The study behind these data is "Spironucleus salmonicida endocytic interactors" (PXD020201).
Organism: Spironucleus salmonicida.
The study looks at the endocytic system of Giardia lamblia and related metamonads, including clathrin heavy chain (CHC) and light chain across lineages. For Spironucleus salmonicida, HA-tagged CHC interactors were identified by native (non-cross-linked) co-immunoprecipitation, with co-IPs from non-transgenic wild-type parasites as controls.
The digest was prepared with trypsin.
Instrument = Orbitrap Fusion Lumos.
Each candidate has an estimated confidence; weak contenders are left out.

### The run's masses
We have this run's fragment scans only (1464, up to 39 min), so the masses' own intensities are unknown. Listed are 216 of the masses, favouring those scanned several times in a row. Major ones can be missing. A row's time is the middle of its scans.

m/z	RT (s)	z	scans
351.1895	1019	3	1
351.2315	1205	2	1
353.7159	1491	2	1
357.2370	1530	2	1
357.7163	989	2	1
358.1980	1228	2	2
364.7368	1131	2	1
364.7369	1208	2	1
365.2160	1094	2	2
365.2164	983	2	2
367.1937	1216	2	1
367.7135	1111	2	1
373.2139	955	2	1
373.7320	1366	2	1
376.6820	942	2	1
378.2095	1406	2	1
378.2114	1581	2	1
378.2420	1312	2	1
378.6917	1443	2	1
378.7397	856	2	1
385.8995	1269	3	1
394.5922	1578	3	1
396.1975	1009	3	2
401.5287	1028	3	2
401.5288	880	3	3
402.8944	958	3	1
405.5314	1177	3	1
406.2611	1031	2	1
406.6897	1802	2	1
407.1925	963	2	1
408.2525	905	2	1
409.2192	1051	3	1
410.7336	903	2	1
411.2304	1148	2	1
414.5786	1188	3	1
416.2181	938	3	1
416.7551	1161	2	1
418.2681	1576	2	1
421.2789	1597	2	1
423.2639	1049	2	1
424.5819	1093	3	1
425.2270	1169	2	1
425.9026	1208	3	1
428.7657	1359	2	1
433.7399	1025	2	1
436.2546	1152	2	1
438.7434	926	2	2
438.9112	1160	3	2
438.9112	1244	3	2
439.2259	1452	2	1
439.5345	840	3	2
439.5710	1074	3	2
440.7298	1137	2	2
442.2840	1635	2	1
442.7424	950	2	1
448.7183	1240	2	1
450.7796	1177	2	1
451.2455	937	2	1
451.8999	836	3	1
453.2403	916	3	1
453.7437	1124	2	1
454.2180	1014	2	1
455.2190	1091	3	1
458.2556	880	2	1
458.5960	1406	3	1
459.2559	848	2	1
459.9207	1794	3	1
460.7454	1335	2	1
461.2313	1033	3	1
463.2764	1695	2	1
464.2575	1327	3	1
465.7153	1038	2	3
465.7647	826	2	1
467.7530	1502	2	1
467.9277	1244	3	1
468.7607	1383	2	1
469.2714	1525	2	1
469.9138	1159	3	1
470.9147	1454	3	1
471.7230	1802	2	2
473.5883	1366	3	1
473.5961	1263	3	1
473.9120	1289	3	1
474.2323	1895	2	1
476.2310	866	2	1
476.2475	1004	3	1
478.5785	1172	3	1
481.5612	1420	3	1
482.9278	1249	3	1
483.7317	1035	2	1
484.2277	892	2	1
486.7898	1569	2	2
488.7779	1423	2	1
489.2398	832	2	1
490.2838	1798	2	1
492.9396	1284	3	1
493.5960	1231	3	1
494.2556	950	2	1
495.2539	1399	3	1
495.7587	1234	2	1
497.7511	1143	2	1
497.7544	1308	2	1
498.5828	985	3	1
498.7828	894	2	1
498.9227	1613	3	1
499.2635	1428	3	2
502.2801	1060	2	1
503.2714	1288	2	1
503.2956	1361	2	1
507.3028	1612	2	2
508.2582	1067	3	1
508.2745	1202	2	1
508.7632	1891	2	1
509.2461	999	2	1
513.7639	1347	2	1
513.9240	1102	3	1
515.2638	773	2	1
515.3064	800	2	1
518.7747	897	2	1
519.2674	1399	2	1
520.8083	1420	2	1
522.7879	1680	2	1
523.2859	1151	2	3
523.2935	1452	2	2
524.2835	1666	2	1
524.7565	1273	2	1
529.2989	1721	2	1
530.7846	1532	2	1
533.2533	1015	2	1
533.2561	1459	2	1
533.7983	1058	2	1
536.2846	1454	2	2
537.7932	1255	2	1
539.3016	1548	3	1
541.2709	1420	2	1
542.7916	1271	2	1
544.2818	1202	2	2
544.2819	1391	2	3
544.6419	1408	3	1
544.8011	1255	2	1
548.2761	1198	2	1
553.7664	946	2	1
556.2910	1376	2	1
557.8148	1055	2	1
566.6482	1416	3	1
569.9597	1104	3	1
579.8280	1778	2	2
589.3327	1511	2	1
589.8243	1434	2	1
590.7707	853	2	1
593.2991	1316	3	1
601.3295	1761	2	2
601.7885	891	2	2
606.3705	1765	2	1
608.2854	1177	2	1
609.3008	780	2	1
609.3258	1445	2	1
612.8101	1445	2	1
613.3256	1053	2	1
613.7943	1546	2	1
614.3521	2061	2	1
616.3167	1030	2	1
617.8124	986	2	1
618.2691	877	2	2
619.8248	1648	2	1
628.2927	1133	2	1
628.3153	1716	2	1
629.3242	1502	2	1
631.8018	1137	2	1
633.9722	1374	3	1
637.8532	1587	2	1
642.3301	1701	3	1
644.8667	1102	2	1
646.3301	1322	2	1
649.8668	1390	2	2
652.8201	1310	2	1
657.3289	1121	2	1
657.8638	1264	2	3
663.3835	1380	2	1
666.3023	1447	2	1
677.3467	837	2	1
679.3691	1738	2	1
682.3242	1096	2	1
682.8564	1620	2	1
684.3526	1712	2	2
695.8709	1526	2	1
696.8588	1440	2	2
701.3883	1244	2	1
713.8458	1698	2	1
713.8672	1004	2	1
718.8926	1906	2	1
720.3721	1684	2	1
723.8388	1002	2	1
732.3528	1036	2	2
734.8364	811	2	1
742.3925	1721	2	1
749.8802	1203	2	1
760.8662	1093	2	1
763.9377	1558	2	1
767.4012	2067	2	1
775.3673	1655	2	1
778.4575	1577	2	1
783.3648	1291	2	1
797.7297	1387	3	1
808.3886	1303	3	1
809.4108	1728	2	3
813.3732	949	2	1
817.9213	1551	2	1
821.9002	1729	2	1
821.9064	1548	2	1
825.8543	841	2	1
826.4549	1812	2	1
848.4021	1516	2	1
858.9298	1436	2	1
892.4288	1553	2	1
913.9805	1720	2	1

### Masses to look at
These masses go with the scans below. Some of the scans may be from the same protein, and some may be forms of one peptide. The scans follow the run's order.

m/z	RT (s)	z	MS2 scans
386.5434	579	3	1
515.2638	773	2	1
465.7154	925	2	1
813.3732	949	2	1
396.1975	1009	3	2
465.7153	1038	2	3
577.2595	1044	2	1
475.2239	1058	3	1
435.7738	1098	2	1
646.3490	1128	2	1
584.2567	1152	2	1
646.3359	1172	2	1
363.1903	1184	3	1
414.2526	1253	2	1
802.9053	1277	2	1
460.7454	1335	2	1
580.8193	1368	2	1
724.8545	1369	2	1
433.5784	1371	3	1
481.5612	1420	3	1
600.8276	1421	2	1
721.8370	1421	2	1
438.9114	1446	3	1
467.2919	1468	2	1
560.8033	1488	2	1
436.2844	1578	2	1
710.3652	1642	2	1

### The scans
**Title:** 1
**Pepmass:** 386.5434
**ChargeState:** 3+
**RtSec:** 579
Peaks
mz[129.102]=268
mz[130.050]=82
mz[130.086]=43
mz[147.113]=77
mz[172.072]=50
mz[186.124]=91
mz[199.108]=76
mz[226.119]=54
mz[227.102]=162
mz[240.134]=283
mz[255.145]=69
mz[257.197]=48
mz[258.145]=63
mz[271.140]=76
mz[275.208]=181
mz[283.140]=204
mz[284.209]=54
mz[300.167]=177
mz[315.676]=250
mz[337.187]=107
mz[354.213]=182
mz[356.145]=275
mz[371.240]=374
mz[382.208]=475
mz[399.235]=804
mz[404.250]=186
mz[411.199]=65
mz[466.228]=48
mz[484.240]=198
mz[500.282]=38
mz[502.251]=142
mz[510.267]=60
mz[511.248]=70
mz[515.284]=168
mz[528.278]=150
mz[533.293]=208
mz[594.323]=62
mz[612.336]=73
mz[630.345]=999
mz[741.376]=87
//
What each peak is: y1 147.11; y2 275.21; y3 404.25; y4 533.29; y5 630.35; y5²⁺ 315.68; b2 186.12; b3 300.17; b4 399.24; b5 528.28; y1-H2O 129.10; y1-NH3 130.09; y2-H2O 257.20; y4-H2O 515.28; y4-H2O²⁺ 258.15; y5-H2O 612.34; y6-H2O 741.38; b3-NH3 283.14; b4-NH3 382.21; b5-H2O 510.27; b5-NH3 511.25; a4 371.24; a5 500.28; int GN 172.07; int EP-CO 199.11; int EP 227.10; int GNV 271.14; int EPE 356.15; int PEEK 484.24
Putative IDs:
#1 KGNVEPEEKK | 99%
Source protein: Uncharacterized protein (SS50377_11905, V6LUQ4)

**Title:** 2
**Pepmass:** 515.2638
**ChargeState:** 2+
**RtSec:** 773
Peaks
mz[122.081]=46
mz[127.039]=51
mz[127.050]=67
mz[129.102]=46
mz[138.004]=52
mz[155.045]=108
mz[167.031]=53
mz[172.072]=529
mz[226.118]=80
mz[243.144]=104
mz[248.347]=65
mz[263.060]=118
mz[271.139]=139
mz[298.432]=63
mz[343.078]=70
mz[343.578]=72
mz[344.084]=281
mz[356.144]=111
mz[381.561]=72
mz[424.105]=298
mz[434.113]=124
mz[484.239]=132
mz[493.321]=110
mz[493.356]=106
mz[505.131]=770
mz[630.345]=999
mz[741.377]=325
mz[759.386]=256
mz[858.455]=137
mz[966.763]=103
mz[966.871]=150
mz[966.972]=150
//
Relative to scan 1, the neutral mass is about 128.10 Da lighter. Shared peaks include scan 1's y5. Shifted by that mass: that scan's b3 to 172.07 (b2 here), b4 to 271.14 (b3 here).
What each peak is: y5 630.35; y6 759.39; y7 858.46; b2 172.07; b3 271.14; y1-H2O 129.10; y6-H2O 741.38; b2-NH3 155.05; a3 243.14; int EPE 356.14; int PEEK 484.24
Putative IDs:
#1 GNVEPEEKK | 90%
Source protein: Uncharacterized protein (SS50377_11905, V6LUQ4)

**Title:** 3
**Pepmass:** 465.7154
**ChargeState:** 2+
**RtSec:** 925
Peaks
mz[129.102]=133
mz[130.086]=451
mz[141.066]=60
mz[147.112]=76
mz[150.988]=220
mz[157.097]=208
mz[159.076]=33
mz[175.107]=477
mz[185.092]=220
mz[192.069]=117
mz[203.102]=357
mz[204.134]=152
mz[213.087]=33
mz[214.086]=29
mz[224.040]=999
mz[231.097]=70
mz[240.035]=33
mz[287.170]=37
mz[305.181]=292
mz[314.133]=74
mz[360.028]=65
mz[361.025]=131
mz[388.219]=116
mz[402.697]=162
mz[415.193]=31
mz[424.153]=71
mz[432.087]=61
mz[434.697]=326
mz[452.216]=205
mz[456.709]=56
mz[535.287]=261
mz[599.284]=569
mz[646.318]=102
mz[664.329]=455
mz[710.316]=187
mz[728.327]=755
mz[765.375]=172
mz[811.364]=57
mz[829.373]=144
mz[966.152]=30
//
What each peak is: y1 147.11; y2 204.13; y3 305.18; y4 452.22; y5 599.28; y6 728.33; y7 829.37; y7²⁺ 415.19; b2 203.10; y1-H2O 129.10; y1-NH3 130.09; y3-H2O 287.17; y4-CH4SO 388.22; y5-CH4SO 535.29; y6-CH4SO 664.33; y6-H2O 710.32; y7-CH4SO 765.38; y7-H2O 811.36; b2-H2O 185.09; b3-H2O 314.13; a2 175.11; parent-H2O²⁺ 456.71; int TG-H2O 141.07; int TG 159.08; int TE-H2O 213.09; int TE 231.10; int EFM[Oxidation] 424.15
Putative IDs:
#1 TTEFM[Oxidation]TGK | 99%
Source protein: Uncharacterized protein (SS50377_11905, V6LUQ4)

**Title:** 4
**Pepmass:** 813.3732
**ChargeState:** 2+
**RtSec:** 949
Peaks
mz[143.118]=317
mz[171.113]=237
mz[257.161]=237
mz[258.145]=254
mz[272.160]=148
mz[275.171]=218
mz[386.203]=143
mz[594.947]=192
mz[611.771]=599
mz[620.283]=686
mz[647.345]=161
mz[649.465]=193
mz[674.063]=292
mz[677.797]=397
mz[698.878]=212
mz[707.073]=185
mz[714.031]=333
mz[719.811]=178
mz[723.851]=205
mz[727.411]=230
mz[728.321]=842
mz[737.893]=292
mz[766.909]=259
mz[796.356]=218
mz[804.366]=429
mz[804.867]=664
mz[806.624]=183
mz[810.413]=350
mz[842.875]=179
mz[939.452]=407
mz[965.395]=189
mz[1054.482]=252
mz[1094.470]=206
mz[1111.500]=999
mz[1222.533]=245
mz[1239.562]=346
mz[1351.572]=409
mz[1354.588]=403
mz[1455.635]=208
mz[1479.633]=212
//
What each peak is: y2 275.17; y5 647.35; y6 810.41; y7 939.45; y8 1054.48; y9 1111.50; y10 1239.56; y10²⁺ 620.28; y11 1354.59; y11²⁺ 677.80; y12 1455.64; y12²⁺ 728.32; b2 171.11; b3 272.16; b11 1222.53; b11²⁺ 611.77; b12 1351.57; b13 1479.63; y2-H2O 257.16; y2-NH3 258.15; y3-H2O 386.20; y9-NH3 1094.47; y12-NH3²⁺ 719.81; a2 143.12; parent-H2O²⁺ 804.37; parent-NH3²⁺ 804.87
Putative IDs:
#1 GLTDQGDEYRSEQK | 99%
Source protein: Uncharacterized protein (SS50377_11905, V6LUQ4)

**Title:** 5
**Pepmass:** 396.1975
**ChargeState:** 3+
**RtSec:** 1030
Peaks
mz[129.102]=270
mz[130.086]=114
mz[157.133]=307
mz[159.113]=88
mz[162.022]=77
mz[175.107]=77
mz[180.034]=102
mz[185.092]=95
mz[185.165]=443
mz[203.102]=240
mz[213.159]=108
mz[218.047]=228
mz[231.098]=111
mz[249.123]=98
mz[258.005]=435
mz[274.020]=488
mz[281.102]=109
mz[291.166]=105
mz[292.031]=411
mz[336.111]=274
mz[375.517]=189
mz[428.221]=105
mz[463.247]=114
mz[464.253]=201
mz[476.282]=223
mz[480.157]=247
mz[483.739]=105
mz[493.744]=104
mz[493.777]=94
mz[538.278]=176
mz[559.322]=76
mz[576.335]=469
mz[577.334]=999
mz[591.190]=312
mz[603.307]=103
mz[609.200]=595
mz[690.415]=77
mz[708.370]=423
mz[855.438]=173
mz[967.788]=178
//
Relative to scan 3, the neutral mass is about 256.15 Da heavier. Shared peaks include that scan's b2. Shifted by that mass: that scan's y4 to 708.37 (y7 here), y5 to 855.44 (y8 here).
What each peak is: y3 291.17; y5 476.28; y6 577.33; y7 708.37; y8 855.44; y8²⁺ 428.22; b2 203.10; y1-H2O 129.10; y1-NH3 130.09; y6-H2O 559.32; y9-H2O²⁺ 483.74; b2-H2O 185.09; a2 175.11
Putative IDs:
#1 TTEFMTGKGSK | 99%
Source protein: Uncharacterized protein (SS50377_11905, V6LUQ4)

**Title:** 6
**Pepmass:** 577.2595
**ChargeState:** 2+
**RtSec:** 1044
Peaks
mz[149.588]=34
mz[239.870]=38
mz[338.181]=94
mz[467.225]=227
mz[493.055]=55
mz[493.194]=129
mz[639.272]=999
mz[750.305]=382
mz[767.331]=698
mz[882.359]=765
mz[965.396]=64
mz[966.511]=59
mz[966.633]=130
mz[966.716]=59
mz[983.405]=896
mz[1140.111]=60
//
Compared with scan 4, the neutral mass is about 472.23 Da lighter. Shifted by that mass: that scan's y6 to 338.18 (y2 here), y7 to 467.23 (y3 here), y9 to 639.27 (y5 here), y10 to 767.33 (y6 here), y11 to 882.36 (y7 here).
What each peak is: y2 338.18; y3 467.23; y5 639.27; y6 767.33; y7 882.36; y8 983.41; y6-NH3 750.31; y8-H2O 965.40
Putative IDs:
#1 GLTDQGDEYR | 99%
Source protein: Uncharacterized protein (SS50377_11905, V6LUQ4)

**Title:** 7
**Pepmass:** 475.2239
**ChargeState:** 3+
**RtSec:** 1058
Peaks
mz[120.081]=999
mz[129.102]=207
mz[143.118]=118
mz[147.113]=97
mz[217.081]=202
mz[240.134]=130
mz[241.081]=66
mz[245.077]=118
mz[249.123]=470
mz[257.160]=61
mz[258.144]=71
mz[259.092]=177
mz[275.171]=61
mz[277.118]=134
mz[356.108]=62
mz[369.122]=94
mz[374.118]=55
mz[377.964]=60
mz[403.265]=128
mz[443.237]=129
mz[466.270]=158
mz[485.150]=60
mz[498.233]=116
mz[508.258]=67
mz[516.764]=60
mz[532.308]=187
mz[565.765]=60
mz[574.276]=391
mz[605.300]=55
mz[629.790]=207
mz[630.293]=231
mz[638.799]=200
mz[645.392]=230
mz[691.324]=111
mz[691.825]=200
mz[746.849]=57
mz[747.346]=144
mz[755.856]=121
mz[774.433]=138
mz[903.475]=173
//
What each peak is: y1 147.11; y2 275.17; y3 403.27; y4 532.31; y5 645.39; y6 774.43; y7 903.48; y8²⁺ 516.76; y9²⁺ 574.28; y10²⁺ 638.80; b2 277.12; y1-H2O 129.10; y2-H2O 257.16; y2-NH3 258.14; y7-H2O²⁺ 443.24; y9-NH3²⁺ 565.77; y10-H2O²⁺ 629.79; a2 249.12; int ED-CO 217.08; int EE-H2O 241.08; int ED 245.08; int EE 259.09; int EDE-H2O 356.11; int EDE 374.12; immonium F 120.08; y10-H2O²⁺ iso1 630.29
Putative IDs:
#1 FEDEEELEKQK | 99%
Source protein: Uncharacterized protein (SS50377_11905, V6LUQ4)

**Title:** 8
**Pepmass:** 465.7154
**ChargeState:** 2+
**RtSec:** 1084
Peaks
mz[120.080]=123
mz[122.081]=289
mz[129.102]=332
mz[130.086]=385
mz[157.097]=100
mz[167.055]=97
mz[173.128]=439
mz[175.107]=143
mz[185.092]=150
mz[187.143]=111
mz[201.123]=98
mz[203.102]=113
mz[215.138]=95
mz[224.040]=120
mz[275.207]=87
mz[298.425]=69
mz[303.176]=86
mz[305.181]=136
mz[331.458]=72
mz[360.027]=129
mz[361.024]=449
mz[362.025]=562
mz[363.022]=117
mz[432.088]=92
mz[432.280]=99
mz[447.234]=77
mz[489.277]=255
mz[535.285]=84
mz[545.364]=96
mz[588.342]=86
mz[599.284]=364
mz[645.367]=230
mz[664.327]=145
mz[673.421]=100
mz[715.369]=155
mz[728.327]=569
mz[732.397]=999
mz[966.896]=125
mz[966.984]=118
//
The same precursor as scan 3, but 3 min later. Recurring here: that scan's b2, y3, y5 and y6.
What each peak is: y3 305.18; y5 599.28; y6 728.33; b2 203.10; y1-H2O 129.10; y1-NH3 130.09; y5-CH4SO 535.29; y6-CH4SO 664.33; b2-H2O 185.09; a2 175.11; immonium F 120.08
Putative IDs:
#1 TTEFM[Oxidation]TGK | 90%
Source protein: Uncharacterized protein (SS50377_11905, V6LUQ4)

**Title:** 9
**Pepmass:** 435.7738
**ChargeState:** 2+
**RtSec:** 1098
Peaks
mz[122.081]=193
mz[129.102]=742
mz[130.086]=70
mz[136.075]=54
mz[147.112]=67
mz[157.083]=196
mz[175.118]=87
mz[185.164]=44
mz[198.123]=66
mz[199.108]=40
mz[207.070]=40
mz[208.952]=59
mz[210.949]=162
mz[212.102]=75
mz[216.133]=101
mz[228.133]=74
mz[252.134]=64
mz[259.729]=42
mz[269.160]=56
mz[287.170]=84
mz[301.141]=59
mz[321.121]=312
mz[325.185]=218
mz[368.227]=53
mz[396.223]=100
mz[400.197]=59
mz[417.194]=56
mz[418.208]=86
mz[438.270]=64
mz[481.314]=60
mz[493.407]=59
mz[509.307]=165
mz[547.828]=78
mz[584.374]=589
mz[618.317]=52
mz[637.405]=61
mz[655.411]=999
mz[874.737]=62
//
What each peak is: y1 147.11; y5 584.37; y6 655.41; b2 216.13; b3 287.17; y1-H2O 129.10; y1-NH3 130.09; b2-H2O 198.12; b2-NH3 199.11; b3-H2O 269.16; int PNL 325.19; int APNL 396.22; int PNLL 438.27
Putative IDs:
#1 SKAPNLLK | 45%
Source protein: Serine/threonine-protein phosphatase (SS50377_13541, V6LP51), if the peptide is right

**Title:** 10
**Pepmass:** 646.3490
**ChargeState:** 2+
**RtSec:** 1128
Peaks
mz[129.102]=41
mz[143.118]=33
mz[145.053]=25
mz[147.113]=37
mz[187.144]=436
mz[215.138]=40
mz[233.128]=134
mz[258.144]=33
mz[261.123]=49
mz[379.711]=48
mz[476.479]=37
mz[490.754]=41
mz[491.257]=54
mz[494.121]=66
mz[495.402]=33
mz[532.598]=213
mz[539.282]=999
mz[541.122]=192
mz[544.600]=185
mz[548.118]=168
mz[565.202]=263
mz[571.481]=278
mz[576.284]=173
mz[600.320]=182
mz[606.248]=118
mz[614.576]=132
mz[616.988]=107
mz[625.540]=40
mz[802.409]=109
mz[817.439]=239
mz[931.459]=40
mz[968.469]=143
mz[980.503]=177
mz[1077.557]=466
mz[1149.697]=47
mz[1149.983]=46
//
What each peak is: y1 147.11; y7 817.44; y8 980.50; y8²⁺ 490.75; y9 1077.56; y9²⁺ 539.28; b2 215.14; y1-H2O 129.10; y2-H2O 258.14; a2 187.14; int PY-CO 233.13; int PY 261.12
Putative IDs:
#1 TLPYGKNEIEK | 85%
Source protein: RuvB-like helicase (SS50377_10290, V6LXT6)

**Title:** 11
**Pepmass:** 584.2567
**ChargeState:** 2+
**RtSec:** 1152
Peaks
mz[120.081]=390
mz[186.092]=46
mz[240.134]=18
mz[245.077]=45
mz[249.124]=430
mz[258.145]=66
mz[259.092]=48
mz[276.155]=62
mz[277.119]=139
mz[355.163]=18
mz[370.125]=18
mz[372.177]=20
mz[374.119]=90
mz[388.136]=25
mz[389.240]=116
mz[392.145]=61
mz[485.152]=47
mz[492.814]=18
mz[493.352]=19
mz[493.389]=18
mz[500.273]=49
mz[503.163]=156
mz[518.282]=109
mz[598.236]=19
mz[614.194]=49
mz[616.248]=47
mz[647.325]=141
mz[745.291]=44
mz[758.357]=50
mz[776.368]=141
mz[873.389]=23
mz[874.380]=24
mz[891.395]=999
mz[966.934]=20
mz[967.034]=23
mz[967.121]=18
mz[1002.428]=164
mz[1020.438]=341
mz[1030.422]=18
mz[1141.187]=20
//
Relative to scan 7, this peptide measures about 256.15 Da lighter. Shared peaks include scan 7's b2. Moved by the same mass: that scan's y4 to 276.16 (y2 here), y5 to 389.24 (y3 here), y6 to 518.28 (y4 here), y7 to 647.33 (y5 here).
What each peak is: y2 276.16; y3 389.24; y4 518.28; y5 647.33; y6 776.37; y7 891.40; y8 1020.44; b2 277.12; b3 392.15; y2-H2O 258.15; y4-H2O 500.27; y6-H2O 758.36; y7-H2O 873.39; y8-H2O 1002.43; a2 249.12; int ED 245.08; int EE 259.09; int EEE-H2O 370.13; int EEL 372.18; int EDE 374.12; int EEE 388.14; int EDEE 503.16; immonium F 120.08
Putative IDs:
#1 FEDEEELEK | 99%
Source protein: Uncharacterized protein (SS50377_11905, V6LUQ4)

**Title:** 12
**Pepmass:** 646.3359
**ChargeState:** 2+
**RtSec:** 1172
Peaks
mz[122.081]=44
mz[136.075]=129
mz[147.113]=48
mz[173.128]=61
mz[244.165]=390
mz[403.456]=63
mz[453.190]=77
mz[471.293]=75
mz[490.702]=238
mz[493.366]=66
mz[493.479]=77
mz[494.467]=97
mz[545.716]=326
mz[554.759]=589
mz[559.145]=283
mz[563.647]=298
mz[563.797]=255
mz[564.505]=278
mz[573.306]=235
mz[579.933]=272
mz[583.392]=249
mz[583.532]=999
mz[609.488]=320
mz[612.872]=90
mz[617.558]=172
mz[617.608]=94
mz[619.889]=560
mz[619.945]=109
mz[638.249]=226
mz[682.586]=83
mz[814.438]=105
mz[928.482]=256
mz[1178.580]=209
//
What each peak is: y1 147.11; y2 244.17; y4 471.29; y7 814.44; y8 928.48; y10 1178.58; a2 173.13; immonium Y 136.08
Putative IDs:
#1 LSYNNTQNIPK | 95%
Source protein: 5'-nucleotidase (SS50377_16775, V6LJ65)

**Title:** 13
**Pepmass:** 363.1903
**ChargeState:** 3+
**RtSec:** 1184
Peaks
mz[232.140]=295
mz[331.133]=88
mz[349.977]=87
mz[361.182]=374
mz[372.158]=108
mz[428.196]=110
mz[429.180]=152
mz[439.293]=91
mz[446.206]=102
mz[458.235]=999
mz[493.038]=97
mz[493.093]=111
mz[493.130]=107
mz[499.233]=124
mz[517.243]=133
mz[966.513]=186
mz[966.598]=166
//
What each peak is: y2 232.14; y3 361.18; y4 458.24; b4 446.21; b5 517.24; b3-NH3 372.16; b4-H2O 428.20; b4-NH3 429.18; b5-H2O 499.23
Putative IDs:
#1 QLM[Oxidation]GALPEGR | 99%
Source protein: Uncharacterized protein (SS50377_11905, V6LUQ4)

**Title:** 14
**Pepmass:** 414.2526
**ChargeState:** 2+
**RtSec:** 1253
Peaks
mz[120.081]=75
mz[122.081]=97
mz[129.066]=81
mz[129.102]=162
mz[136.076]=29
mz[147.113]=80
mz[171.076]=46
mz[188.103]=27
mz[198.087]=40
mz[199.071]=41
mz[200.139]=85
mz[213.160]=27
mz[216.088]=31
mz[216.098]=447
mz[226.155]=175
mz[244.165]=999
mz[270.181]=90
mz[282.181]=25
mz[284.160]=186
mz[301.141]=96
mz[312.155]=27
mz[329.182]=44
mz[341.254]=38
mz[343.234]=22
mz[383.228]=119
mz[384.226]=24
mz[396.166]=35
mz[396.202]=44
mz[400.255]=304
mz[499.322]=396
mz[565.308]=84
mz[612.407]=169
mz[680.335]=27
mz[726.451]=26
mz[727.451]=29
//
What each peak is: y1 147.11; y2 244.17; y3 343.23; y4 400.26; y5 499.32; y6 612.41; y7 726.45; b2 216.10; b3 329.18; y1-H2O 129.10; y2-H2O 226.16; y4-NH3 383.23; b2-H2O 198.09; b2-NH3 199.07; b3-NH3 312.16; a2 188.10; int IV 213.16; int IVG 270.18; int NIVG 384.23
Putative IDs:
#1 TNIVGVPK | 99%
Source protein: Pyrophosphate--fructose 6-phosphate 1-phosphotransferase (SS50377_14240, V6LN73)

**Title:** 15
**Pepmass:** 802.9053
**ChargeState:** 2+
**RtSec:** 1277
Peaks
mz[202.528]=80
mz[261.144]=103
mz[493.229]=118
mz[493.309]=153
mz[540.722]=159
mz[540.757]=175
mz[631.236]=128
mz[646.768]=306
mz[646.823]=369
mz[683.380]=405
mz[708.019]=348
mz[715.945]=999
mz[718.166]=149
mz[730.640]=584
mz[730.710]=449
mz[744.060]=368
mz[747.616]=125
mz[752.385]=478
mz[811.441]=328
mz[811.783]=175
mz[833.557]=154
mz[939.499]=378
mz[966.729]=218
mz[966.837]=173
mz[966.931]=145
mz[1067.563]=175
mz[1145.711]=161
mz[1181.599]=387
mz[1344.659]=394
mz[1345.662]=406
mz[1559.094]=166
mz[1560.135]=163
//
What each peak is: y2 261.14; b6 683.38; b7 811.44; b8 939.50; b9 1067.56; b11 1181.60; b12 1344.66; b12 iso1 1345.66
Putative IDs:
#1 RAQEVVQQQGGYLE | 90%
Source protein: RuvB-like helicase (SS50377_10290, V6LXT6)

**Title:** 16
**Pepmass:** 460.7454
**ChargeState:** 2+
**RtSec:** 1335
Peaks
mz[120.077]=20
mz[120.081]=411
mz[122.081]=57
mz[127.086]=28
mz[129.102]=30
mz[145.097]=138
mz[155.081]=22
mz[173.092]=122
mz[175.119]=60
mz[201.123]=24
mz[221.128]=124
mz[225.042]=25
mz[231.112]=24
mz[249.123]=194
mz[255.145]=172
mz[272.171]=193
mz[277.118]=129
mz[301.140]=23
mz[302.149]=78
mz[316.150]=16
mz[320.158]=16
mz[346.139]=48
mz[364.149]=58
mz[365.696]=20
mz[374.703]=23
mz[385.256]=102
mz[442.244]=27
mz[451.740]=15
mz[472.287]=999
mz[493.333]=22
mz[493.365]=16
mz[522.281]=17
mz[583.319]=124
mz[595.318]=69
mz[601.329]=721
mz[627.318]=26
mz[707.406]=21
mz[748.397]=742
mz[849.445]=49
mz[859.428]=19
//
What each peak is: y1 175.12; y2 272.17; y3 385.26; y4 472.29; y5 601.33; y6 748.40; y6²⁺ 374.70; y7 849.45; b2 173.09; b3 320.16; y2-NH3 255.15; y5-H2O 583.32; y6-H2O²⁺ 365.70; b2-H2O 155.08; b3-H2O 302.15; a2 145.10; parent-H2O²⁺ 451.74; int SI 201.12; int TF-CO 221.13; int TF-H2O 231.11; int TF 249.12; int FE 277.12; int FES-H2O 346.14; int FES 364.15; immonium F 120.08
Putative IDs:
#1 ATFESIPR | 99%
Source protein: Pyrophosphate--fructose 6-phosphate 1-phosphotransferase (SS50377_14240, V6LN73)

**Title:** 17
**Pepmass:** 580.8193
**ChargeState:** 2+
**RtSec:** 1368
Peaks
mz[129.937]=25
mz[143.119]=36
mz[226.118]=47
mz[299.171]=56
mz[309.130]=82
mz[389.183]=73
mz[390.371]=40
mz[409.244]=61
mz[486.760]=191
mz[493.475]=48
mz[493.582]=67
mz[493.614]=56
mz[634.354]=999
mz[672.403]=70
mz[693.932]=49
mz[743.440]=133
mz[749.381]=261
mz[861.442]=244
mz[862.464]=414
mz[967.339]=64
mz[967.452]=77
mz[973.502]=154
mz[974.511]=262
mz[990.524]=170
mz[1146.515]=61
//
What each peak is: y3 409.24; y5 634.35; y6 749.38; y7 862.46; y8 990.52; b3 299.17; y8-NH3 973.50; y8-H2O²⁺ 486.76; a2 143.12; int PQ 226.12; int PQY 389.18
Putative IDs:
#1 AVQIDPQYVK | 99%
Source protein: Serine/threonine-protein phosphatase (SS50377_13541, V6LP51)

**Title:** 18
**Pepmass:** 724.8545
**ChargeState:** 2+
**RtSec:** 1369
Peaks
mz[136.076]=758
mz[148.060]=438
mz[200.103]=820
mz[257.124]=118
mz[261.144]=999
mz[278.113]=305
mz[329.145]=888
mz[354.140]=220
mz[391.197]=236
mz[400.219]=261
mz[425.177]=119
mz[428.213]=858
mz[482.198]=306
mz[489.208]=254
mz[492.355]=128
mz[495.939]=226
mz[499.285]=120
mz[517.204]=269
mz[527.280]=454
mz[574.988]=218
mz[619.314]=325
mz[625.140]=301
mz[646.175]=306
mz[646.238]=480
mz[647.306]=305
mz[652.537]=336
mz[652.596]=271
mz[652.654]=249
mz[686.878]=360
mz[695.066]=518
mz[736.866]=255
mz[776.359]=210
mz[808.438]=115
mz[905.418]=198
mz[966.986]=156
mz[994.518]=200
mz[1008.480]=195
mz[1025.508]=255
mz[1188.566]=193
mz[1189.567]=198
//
Against scan 15, this peptide measures about 156.10 Da lighter. Recurring here: scan 15's y2. Moved by the same mass: that scan's b6 to 527.28 (b5 here), b11 to 1025.51 (b10 here), b12 to 1188.57 (b11 here).
What each peak is: y1 148.06; y2 261.14; b2 200.10; b3 329.15; b4 428.21; b5 527.28; b10 1025.51; b11 1188.57; y7-H2O 776.36; b10-NH3 1008.48; a4 400.22; a5 499.29; int QQ 257.12; int GGY 278.11; int GGYL 391.20; immonium Y 136.08; b11 iso1 1189.57
Putative IDs:
#1 AQEVVQQQGGYLE | 99%
Source protein: RuvB-like helicase (SS50377_10290, V6LXT6)

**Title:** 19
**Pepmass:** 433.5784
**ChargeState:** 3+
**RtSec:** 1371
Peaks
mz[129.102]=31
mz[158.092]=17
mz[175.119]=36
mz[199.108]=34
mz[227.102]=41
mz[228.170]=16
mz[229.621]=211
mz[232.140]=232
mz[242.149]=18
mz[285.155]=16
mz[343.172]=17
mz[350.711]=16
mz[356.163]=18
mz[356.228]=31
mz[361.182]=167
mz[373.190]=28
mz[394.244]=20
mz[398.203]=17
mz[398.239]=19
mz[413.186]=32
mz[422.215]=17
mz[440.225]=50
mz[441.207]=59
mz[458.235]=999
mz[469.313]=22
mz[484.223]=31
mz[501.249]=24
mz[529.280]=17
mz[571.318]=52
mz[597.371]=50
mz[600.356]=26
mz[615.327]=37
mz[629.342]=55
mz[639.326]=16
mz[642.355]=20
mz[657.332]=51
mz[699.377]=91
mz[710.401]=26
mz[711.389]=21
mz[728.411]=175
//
Against scan 13, this peptide measures about 211.16 Da heavier. Recurring here: scan 13's y2, y3 and y4. Moved by the same mass: scan 13's b5 to 728.41 (b7 here).
What each peak is: y1 175.12; y2 232.14; y3 361.18; y4 458.24; y4²⁺ 229.62; y5 571.32; y6 642.36; y7 699.38; b2 228.17; b3 356.23; b4 469.31; b5 600.36; b7 728.41; y1-NH3 158.09; y3-H2O 343.17; y4-H2O 440.23; y4-NH3 441.21; b7-H2O 710.40; b7-NH3 711.39; int PE-CO 199.11; int PE 227.10; int QL 242.15; int QLM 373.19
Putative IDs:
#1 VKQLMGALPEGR | 99%
Source protein: Uncharacterized protein (SS50377_11905, V6LUQ4)

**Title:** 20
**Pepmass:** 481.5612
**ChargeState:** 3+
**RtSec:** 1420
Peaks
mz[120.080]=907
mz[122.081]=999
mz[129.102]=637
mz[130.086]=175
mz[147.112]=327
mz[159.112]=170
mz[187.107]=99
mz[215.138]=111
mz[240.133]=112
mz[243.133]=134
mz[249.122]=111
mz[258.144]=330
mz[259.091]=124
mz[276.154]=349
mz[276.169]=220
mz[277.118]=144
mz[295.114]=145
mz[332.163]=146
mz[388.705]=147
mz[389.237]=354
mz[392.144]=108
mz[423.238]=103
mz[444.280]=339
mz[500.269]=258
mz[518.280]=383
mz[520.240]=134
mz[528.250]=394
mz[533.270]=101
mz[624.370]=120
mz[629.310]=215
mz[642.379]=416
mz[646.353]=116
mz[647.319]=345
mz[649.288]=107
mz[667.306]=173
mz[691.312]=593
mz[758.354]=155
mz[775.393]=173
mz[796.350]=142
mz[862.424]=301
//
Against scan 11, the neutral mass is about 275.16 Da heavier. The peaks in common include scan 11's y2, y3, y4 and y5. Shifted by that mass: that scan's b3 to 667.31 (b5 here).
What each peak is: y1 147.11; y2 276.15; y3 389.24; y4 518.28; y5 647.32; b2 276.17; b3 423.24; b5 667.31; b6 796.35; y1-H2O 129.10; y1-NH3 130.09; y2-H2O 258.14; y4-H2O 500.27; y5-H2O 629.31; y6-H2O 758.35; int EL-CO 215.14; int EL 243.13; int FE-CO 249.12; int EE 259.09; int FE 277.12; int FED 392.14; int KFED 520.24; immonium F 120.08
Putative IDs:
#1 FKFEDEEELEK | 99%
Source protein: Uncharacterized protein (SS50377_11905, V6LUQ4)

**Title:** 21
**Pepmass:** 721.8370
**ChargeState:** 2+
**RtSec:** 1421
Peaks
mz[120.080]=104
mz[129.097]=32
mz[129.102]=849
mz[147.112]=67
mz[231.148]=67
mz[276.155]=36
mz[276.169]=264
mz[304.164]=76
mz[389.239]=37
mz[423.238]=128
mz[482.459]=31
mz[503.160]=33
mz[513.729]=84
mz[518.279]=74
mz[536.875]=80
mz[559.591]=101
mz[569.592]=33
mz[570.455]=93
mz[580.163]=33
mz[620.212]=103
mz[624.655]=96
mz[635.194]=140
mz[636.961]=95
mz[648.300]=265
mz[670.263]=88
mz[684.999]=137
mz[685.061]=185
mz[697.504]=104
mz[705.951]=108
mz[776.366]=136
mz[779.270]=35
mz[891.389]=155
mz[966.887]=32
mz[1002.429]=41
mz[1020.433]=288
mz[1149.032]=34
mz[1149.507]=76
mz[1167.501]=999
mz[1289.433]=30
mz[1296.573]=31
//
The same neutral mass as scan 20, at another charge and at about the same time. The peaks in common include scan 20's b2, b3, y1, y2, y3 and y4.
What each peak is: y1 147.11; y2 276.16; y3 389.24; y4 518.28; y6 776.37; y7 891.39; y8 1020.43; y10²⁺ 648.30; b2 276.17; b3 423.24; b9 1167.50; b10 1296.57; y1-H2O 129.10; y8-H2O 1002.43; b9-H2O 1149.51; int EDEE 503.16; immonium F 120.08
Putative IDs:
#1 FKFEDEEELEK | 99%
Source protein: Uncharacterized protein (SS50377_11905, V6LUQ4)

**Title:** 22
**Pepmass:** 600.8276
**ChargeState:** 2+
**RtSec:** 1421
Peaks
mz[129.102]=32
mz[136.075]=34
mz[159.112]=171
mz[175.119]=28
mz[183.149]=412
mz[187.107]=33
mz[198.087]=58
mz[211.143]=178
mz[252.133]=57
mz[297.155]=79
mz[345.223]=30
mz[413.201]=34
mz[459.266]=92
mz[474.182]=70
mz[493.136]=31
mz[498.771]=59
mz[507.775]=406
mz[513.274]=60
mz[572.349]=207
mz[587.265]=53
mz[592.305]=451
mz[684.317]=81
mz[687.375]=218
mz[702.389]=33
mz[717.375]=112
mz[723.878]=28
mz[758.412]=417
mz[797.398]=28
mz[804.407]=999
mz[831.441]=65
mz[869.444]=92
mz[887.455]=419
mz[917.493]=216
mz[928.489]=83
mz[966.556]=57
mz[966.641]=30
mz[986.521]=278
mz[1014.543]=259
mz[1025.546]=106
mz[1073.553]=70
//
What each peak is: y7 717.38; y8 804.41; y9 917.49; y10 1014.54; y10²⁺ 507.78; b2 187.11; y1-H2O 129.10; y10-H2O²⁺ 498.77; a2 159.11; int PI-CO 183.15; int PI 211.14; int PISD 413.20
Putative IDs:
#1 SVPISDAAEIAK | 75%
Source protein: Pyrophosphate--fructose 6-phosphate 1-phosphotransferase (SS50377_14240, V6LN73), if the peptide is right

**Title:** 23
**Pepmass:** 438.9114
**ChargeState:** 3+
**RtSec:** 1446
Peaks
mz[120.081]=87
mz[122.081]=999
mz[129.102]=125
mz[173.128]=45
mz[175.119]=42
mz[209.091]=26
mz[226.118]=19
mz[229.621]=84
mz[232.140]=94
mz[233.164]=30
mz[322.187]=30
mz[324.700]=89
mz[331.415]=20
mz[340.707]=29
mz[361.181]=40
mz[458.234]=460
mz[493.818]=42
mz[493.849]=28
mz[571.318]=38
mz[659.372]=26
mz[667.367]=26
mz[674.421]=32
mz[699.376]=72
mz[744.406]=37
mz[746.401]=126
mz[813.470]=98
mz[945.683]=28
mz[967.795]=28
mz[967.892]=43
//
Against scan 19, this peptide measures about 16.00 Da heavier. The peaks in common include scan 19's y1, y2, y3, y4, y4²⁺, y5 and y7. Moved by the same mass: that scan's b7 to 744.41.
What each peak is: y1 175.12; y2 232.14; y3 361.18; y4 458.23; y4²⁺ 229.62; y5 571.32; y7 699.38; b7 744.41
Putative IDs:
#1 VKQLM[Oxidation]GALPEGR | 99%
Source protein: Uncharacterized protein (SS50377_11905, V6LUQ4)

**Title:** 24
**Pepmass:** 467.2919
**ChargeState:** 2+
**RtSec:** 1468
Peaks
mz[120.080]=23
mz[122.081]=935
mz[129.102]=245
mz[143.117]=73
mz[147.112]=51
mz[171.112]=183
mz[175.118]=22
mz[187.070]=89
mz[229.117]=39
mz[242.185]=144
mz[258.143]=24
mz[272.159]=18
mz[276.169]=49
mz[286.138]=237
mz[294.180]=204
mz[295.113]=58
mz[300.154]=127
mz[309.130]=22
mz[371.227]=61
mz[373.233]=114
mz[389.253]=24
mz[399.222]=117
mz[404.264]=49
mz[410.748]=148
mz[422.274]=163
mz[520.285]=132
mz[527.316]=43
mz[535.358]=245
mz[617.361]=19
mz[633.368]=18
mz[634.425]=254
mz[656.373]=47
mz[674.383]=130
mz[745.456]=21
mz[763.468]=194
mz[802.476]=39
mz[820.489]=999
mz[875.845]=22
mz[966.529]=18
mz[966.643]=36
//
What each peak is: y1 147.11; y2 294.18; y3 422.27; y4 535.36; y5 634.43; y6 763.47; y7 820.49; y7²⁺ 410.75; b2 171.11; b3 300.15; b4 399.22; y1-H2O 129.10; y2-H2O 276.17; y3-H2O 404.26; y6-H2O 745.46; y6-H2O²⁺ 373.23; y7-H2O 802.48; a2 143.12; a3 272.16; a4 371.23; int GE 187.07; int EV 229.12; int LK 242.19; int GEV 286.14; int LKF 389.25; immonium F 120.08
Putative IDs:
#1 IGEVLKFK | 99%
Source protein: Uncharacterized protein (SS50377_11905, V6LUQ4)

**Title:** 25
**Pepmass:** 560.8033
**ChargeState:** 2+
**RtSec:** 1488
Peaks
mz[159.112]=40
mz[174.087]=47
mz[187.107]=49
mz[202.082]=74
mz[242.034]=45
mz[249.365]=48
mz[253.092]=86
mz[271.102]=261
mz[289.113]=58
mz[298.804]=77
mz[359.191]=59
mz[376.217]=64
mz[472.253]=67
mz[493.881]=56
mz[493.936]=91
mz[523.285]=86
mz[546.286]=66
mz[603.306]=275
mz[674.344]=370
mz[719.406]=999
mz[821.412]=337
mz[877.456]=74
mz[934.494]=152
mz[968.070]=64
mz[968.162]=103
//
What each peak is: y6 546.29; y7 603.31; y8 674.34; y9 821.41; y10 934.49; b2 187.11; a2 159.11
Putative IDs:
#1 SVLFAGPSGTGK | 90%
Source protein: RuvB-like helicase (SS50377_10290, V6LXT6)

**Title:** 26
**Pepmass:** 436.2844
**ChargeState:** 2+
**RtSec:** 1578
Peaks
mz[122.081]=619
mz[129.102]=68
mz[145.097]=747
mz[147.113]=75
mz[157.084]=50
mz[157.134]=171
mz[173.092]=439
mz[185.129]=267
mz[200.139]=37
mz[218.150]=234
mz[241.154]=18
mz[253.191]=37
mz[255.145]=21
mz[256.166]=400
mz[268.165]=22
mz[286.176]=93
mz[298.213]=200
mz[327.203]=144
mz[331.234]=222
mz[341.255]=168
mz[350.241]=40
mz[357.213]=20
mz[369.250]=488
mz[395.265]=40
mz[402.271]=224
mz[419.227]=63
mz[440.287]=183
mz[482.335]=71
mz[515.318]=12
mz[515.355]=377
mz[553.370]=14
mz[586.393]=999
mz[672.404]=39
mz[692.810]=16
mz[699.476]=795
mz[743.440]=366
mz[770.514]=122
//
What each peak is: y1 147.11; y2 218.15; y3 331.23; y4 402.27; y5 515.36; y6 586.39; y7 699.48; y7²⁺ 350.24; y8 770.51; b2 173.09; b3 286.18; b4 357.21; y1-H2O 129.10; y2-H2O 200.14; b3-H2O 268.17; a2 145.10; int AI-CO 157.13; int AI 185.13; int AIA 256.17; int IAL 298.21; int AIAL 369.25
Putative IDs:
#1 TAIALAIAK | 99%
Source protein: RuvB-like helicase (SS50377_10290, V6LXT6)

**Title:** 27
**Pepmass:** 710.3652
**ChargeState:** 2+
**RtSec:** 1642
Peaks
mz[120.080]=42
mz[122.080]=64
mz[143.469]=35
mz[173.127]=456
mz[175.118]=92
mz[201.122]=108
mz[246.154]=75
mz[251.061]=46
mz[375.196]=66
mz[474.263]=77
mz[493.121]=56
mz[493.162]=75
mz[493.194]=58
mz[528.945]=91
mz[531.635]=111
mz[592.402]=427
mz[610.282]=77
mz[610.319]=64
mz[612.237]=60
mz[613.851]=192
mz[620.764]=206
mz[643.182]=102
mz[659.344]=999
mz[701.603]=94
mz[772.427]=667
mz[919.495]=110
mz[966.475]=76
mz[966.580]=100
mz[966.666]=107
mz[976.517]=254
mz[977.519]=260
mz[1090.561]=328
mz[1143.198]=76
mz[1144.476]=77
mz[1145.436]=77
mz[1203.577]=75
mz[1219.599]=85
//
What each peak is: y1 175.12; y2 246.15; y3 375.20; y4 474.26; y6 659.34; y7 772.43; y8 919.50; y9 976.52; y10 1090.56; y11 1219.60; b2 201.12; a2 173.13; immonium F 120.08; y9 iso1 977.52
Putative IDs:
#1 SLENGFIGQVEAR | 99%
Source protein: RuvB-like helicase (SS50377_10290, V6LXT6)

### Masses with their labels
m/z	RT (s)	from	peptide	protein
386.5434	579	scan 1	KGNVEPEEKK	Uncharacterized protein (V6LUQ4)
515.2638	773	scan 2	GNVEPEEKK	Uncharacterized protein (V6LUQ4)
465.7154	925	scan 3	TTEFM[Oxidation]TGK	Uncharacterized protein (V6LUQ4)
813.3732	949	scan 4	GLTDQGDEYRSEQK	Uncharacterized protein (V6LUQ4)
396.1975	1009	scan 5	TTEFMTGKGSK	Uncharacterized protein (V6LUQ4)
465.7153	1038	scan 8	TTEFM[Oxidation]TGK	Uncharacterized protein (V6LUQ4)
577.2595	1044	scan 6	GLTDQGDEYR	Uncharacterized protein (V6LUQ4)
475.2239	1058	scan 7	FEDEEELEKQK	Uncharacterized protein (V6LUQ4)
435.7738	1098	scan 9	SKAPNLLK (only a guess)	Serine/threonine-protein phosphatase (V6LP51), if the peptide is right
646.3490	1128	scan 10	TLPYGKNEIEK	RuvB-like helicase (V6LXT6)
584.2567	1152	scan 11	FEDEEELEK	Uncharacterized protein (V6LUQ4)
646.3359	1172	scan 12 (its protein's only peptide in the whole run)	LSYNNTQNIPK	5'-nucleotidase (V6LJ65) (rests on one peptide)
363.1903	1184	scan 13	QLM[Oxidation]GALPEGR	Uncharacterized protein (V6LUQ4)
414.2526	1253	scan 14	TNIVGVPK	Pyrophosphate--fructose 6-phosphate 1-phosphotransferase (V6LN73)
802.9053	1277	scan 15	RAQEVVQQQGGYLE	RuvB-like helicase (V6LXT6)
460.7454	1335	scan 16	ATFESIPR	Pyrophosphate--fructose 6-phosphate 1-phosphotransferase (V6LN73)
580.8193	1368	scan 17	AVQIDPQYVK	Serine/threonine-protein phosphatase (V6LP51)
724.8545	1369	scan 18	AQEVVQQQGGYLE	RuvB-like helicase (V6LXT6)
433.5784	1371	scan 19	VKQLMGALPEGR	Uncharacterized protein (V6LUQ4)
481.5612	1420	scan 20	FKFEDEEELEK	Uncharacterized protein (V6LUQ4)
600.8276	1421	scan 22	SVPISDAAEIAK (uncertain)	Pyrophosphate--fructose 6-phosphate 1-phosphotransferase (V6LN73), if the peptide is right
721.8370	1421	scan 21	FKFEDEEELEK	Uncharacterized protein (V6LUQ4)
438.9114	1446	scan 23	VKQLM[Oxidation]GALPEGR	Uncharacterized protein (V6LUQ4)
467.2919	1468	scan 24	IGEVLKFK	Uncharacterized protein (V6LUQ4)
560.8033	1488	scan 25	SVLFAGPSGTGK	RuvB-like helicase (V6LXT6)
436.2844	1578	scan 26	TAIALAIAK	RuvB-like helicase (V6LXT6)
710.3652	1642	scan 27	SLENGFIGQVEAR	RuvB-like helicase (V6LXT6)

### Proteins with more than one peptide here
- Scans 1, 2, 3, 4, 5, 6, 7, 8, 11, 13, 19, 20, 21, 23 and 24: 12 peptides of Uncharacterized protein (SS50377_11905, V6LUQ4). These scans cover residues 230-243, 264-274, 278-308 and 328-337 of its 337 residues.
- Scans 10, 15, 18, 25, 26 and 27: 6 peptides of RuvB-like helicase (SS50377_10290, V6LXT6). These scans cover residues 24-36, 55-75, 348-358 and 427-440 of its 440 residues.
- Scans 14 and 16: 2 peptides of Pyrophosphate--fructose 6-phosphate 1-phosphotransferase (SS50377_14240, V6LN73). These scans cover residues 192-199 and 352-359 of its 543 residues. Scan 22 may belong here too.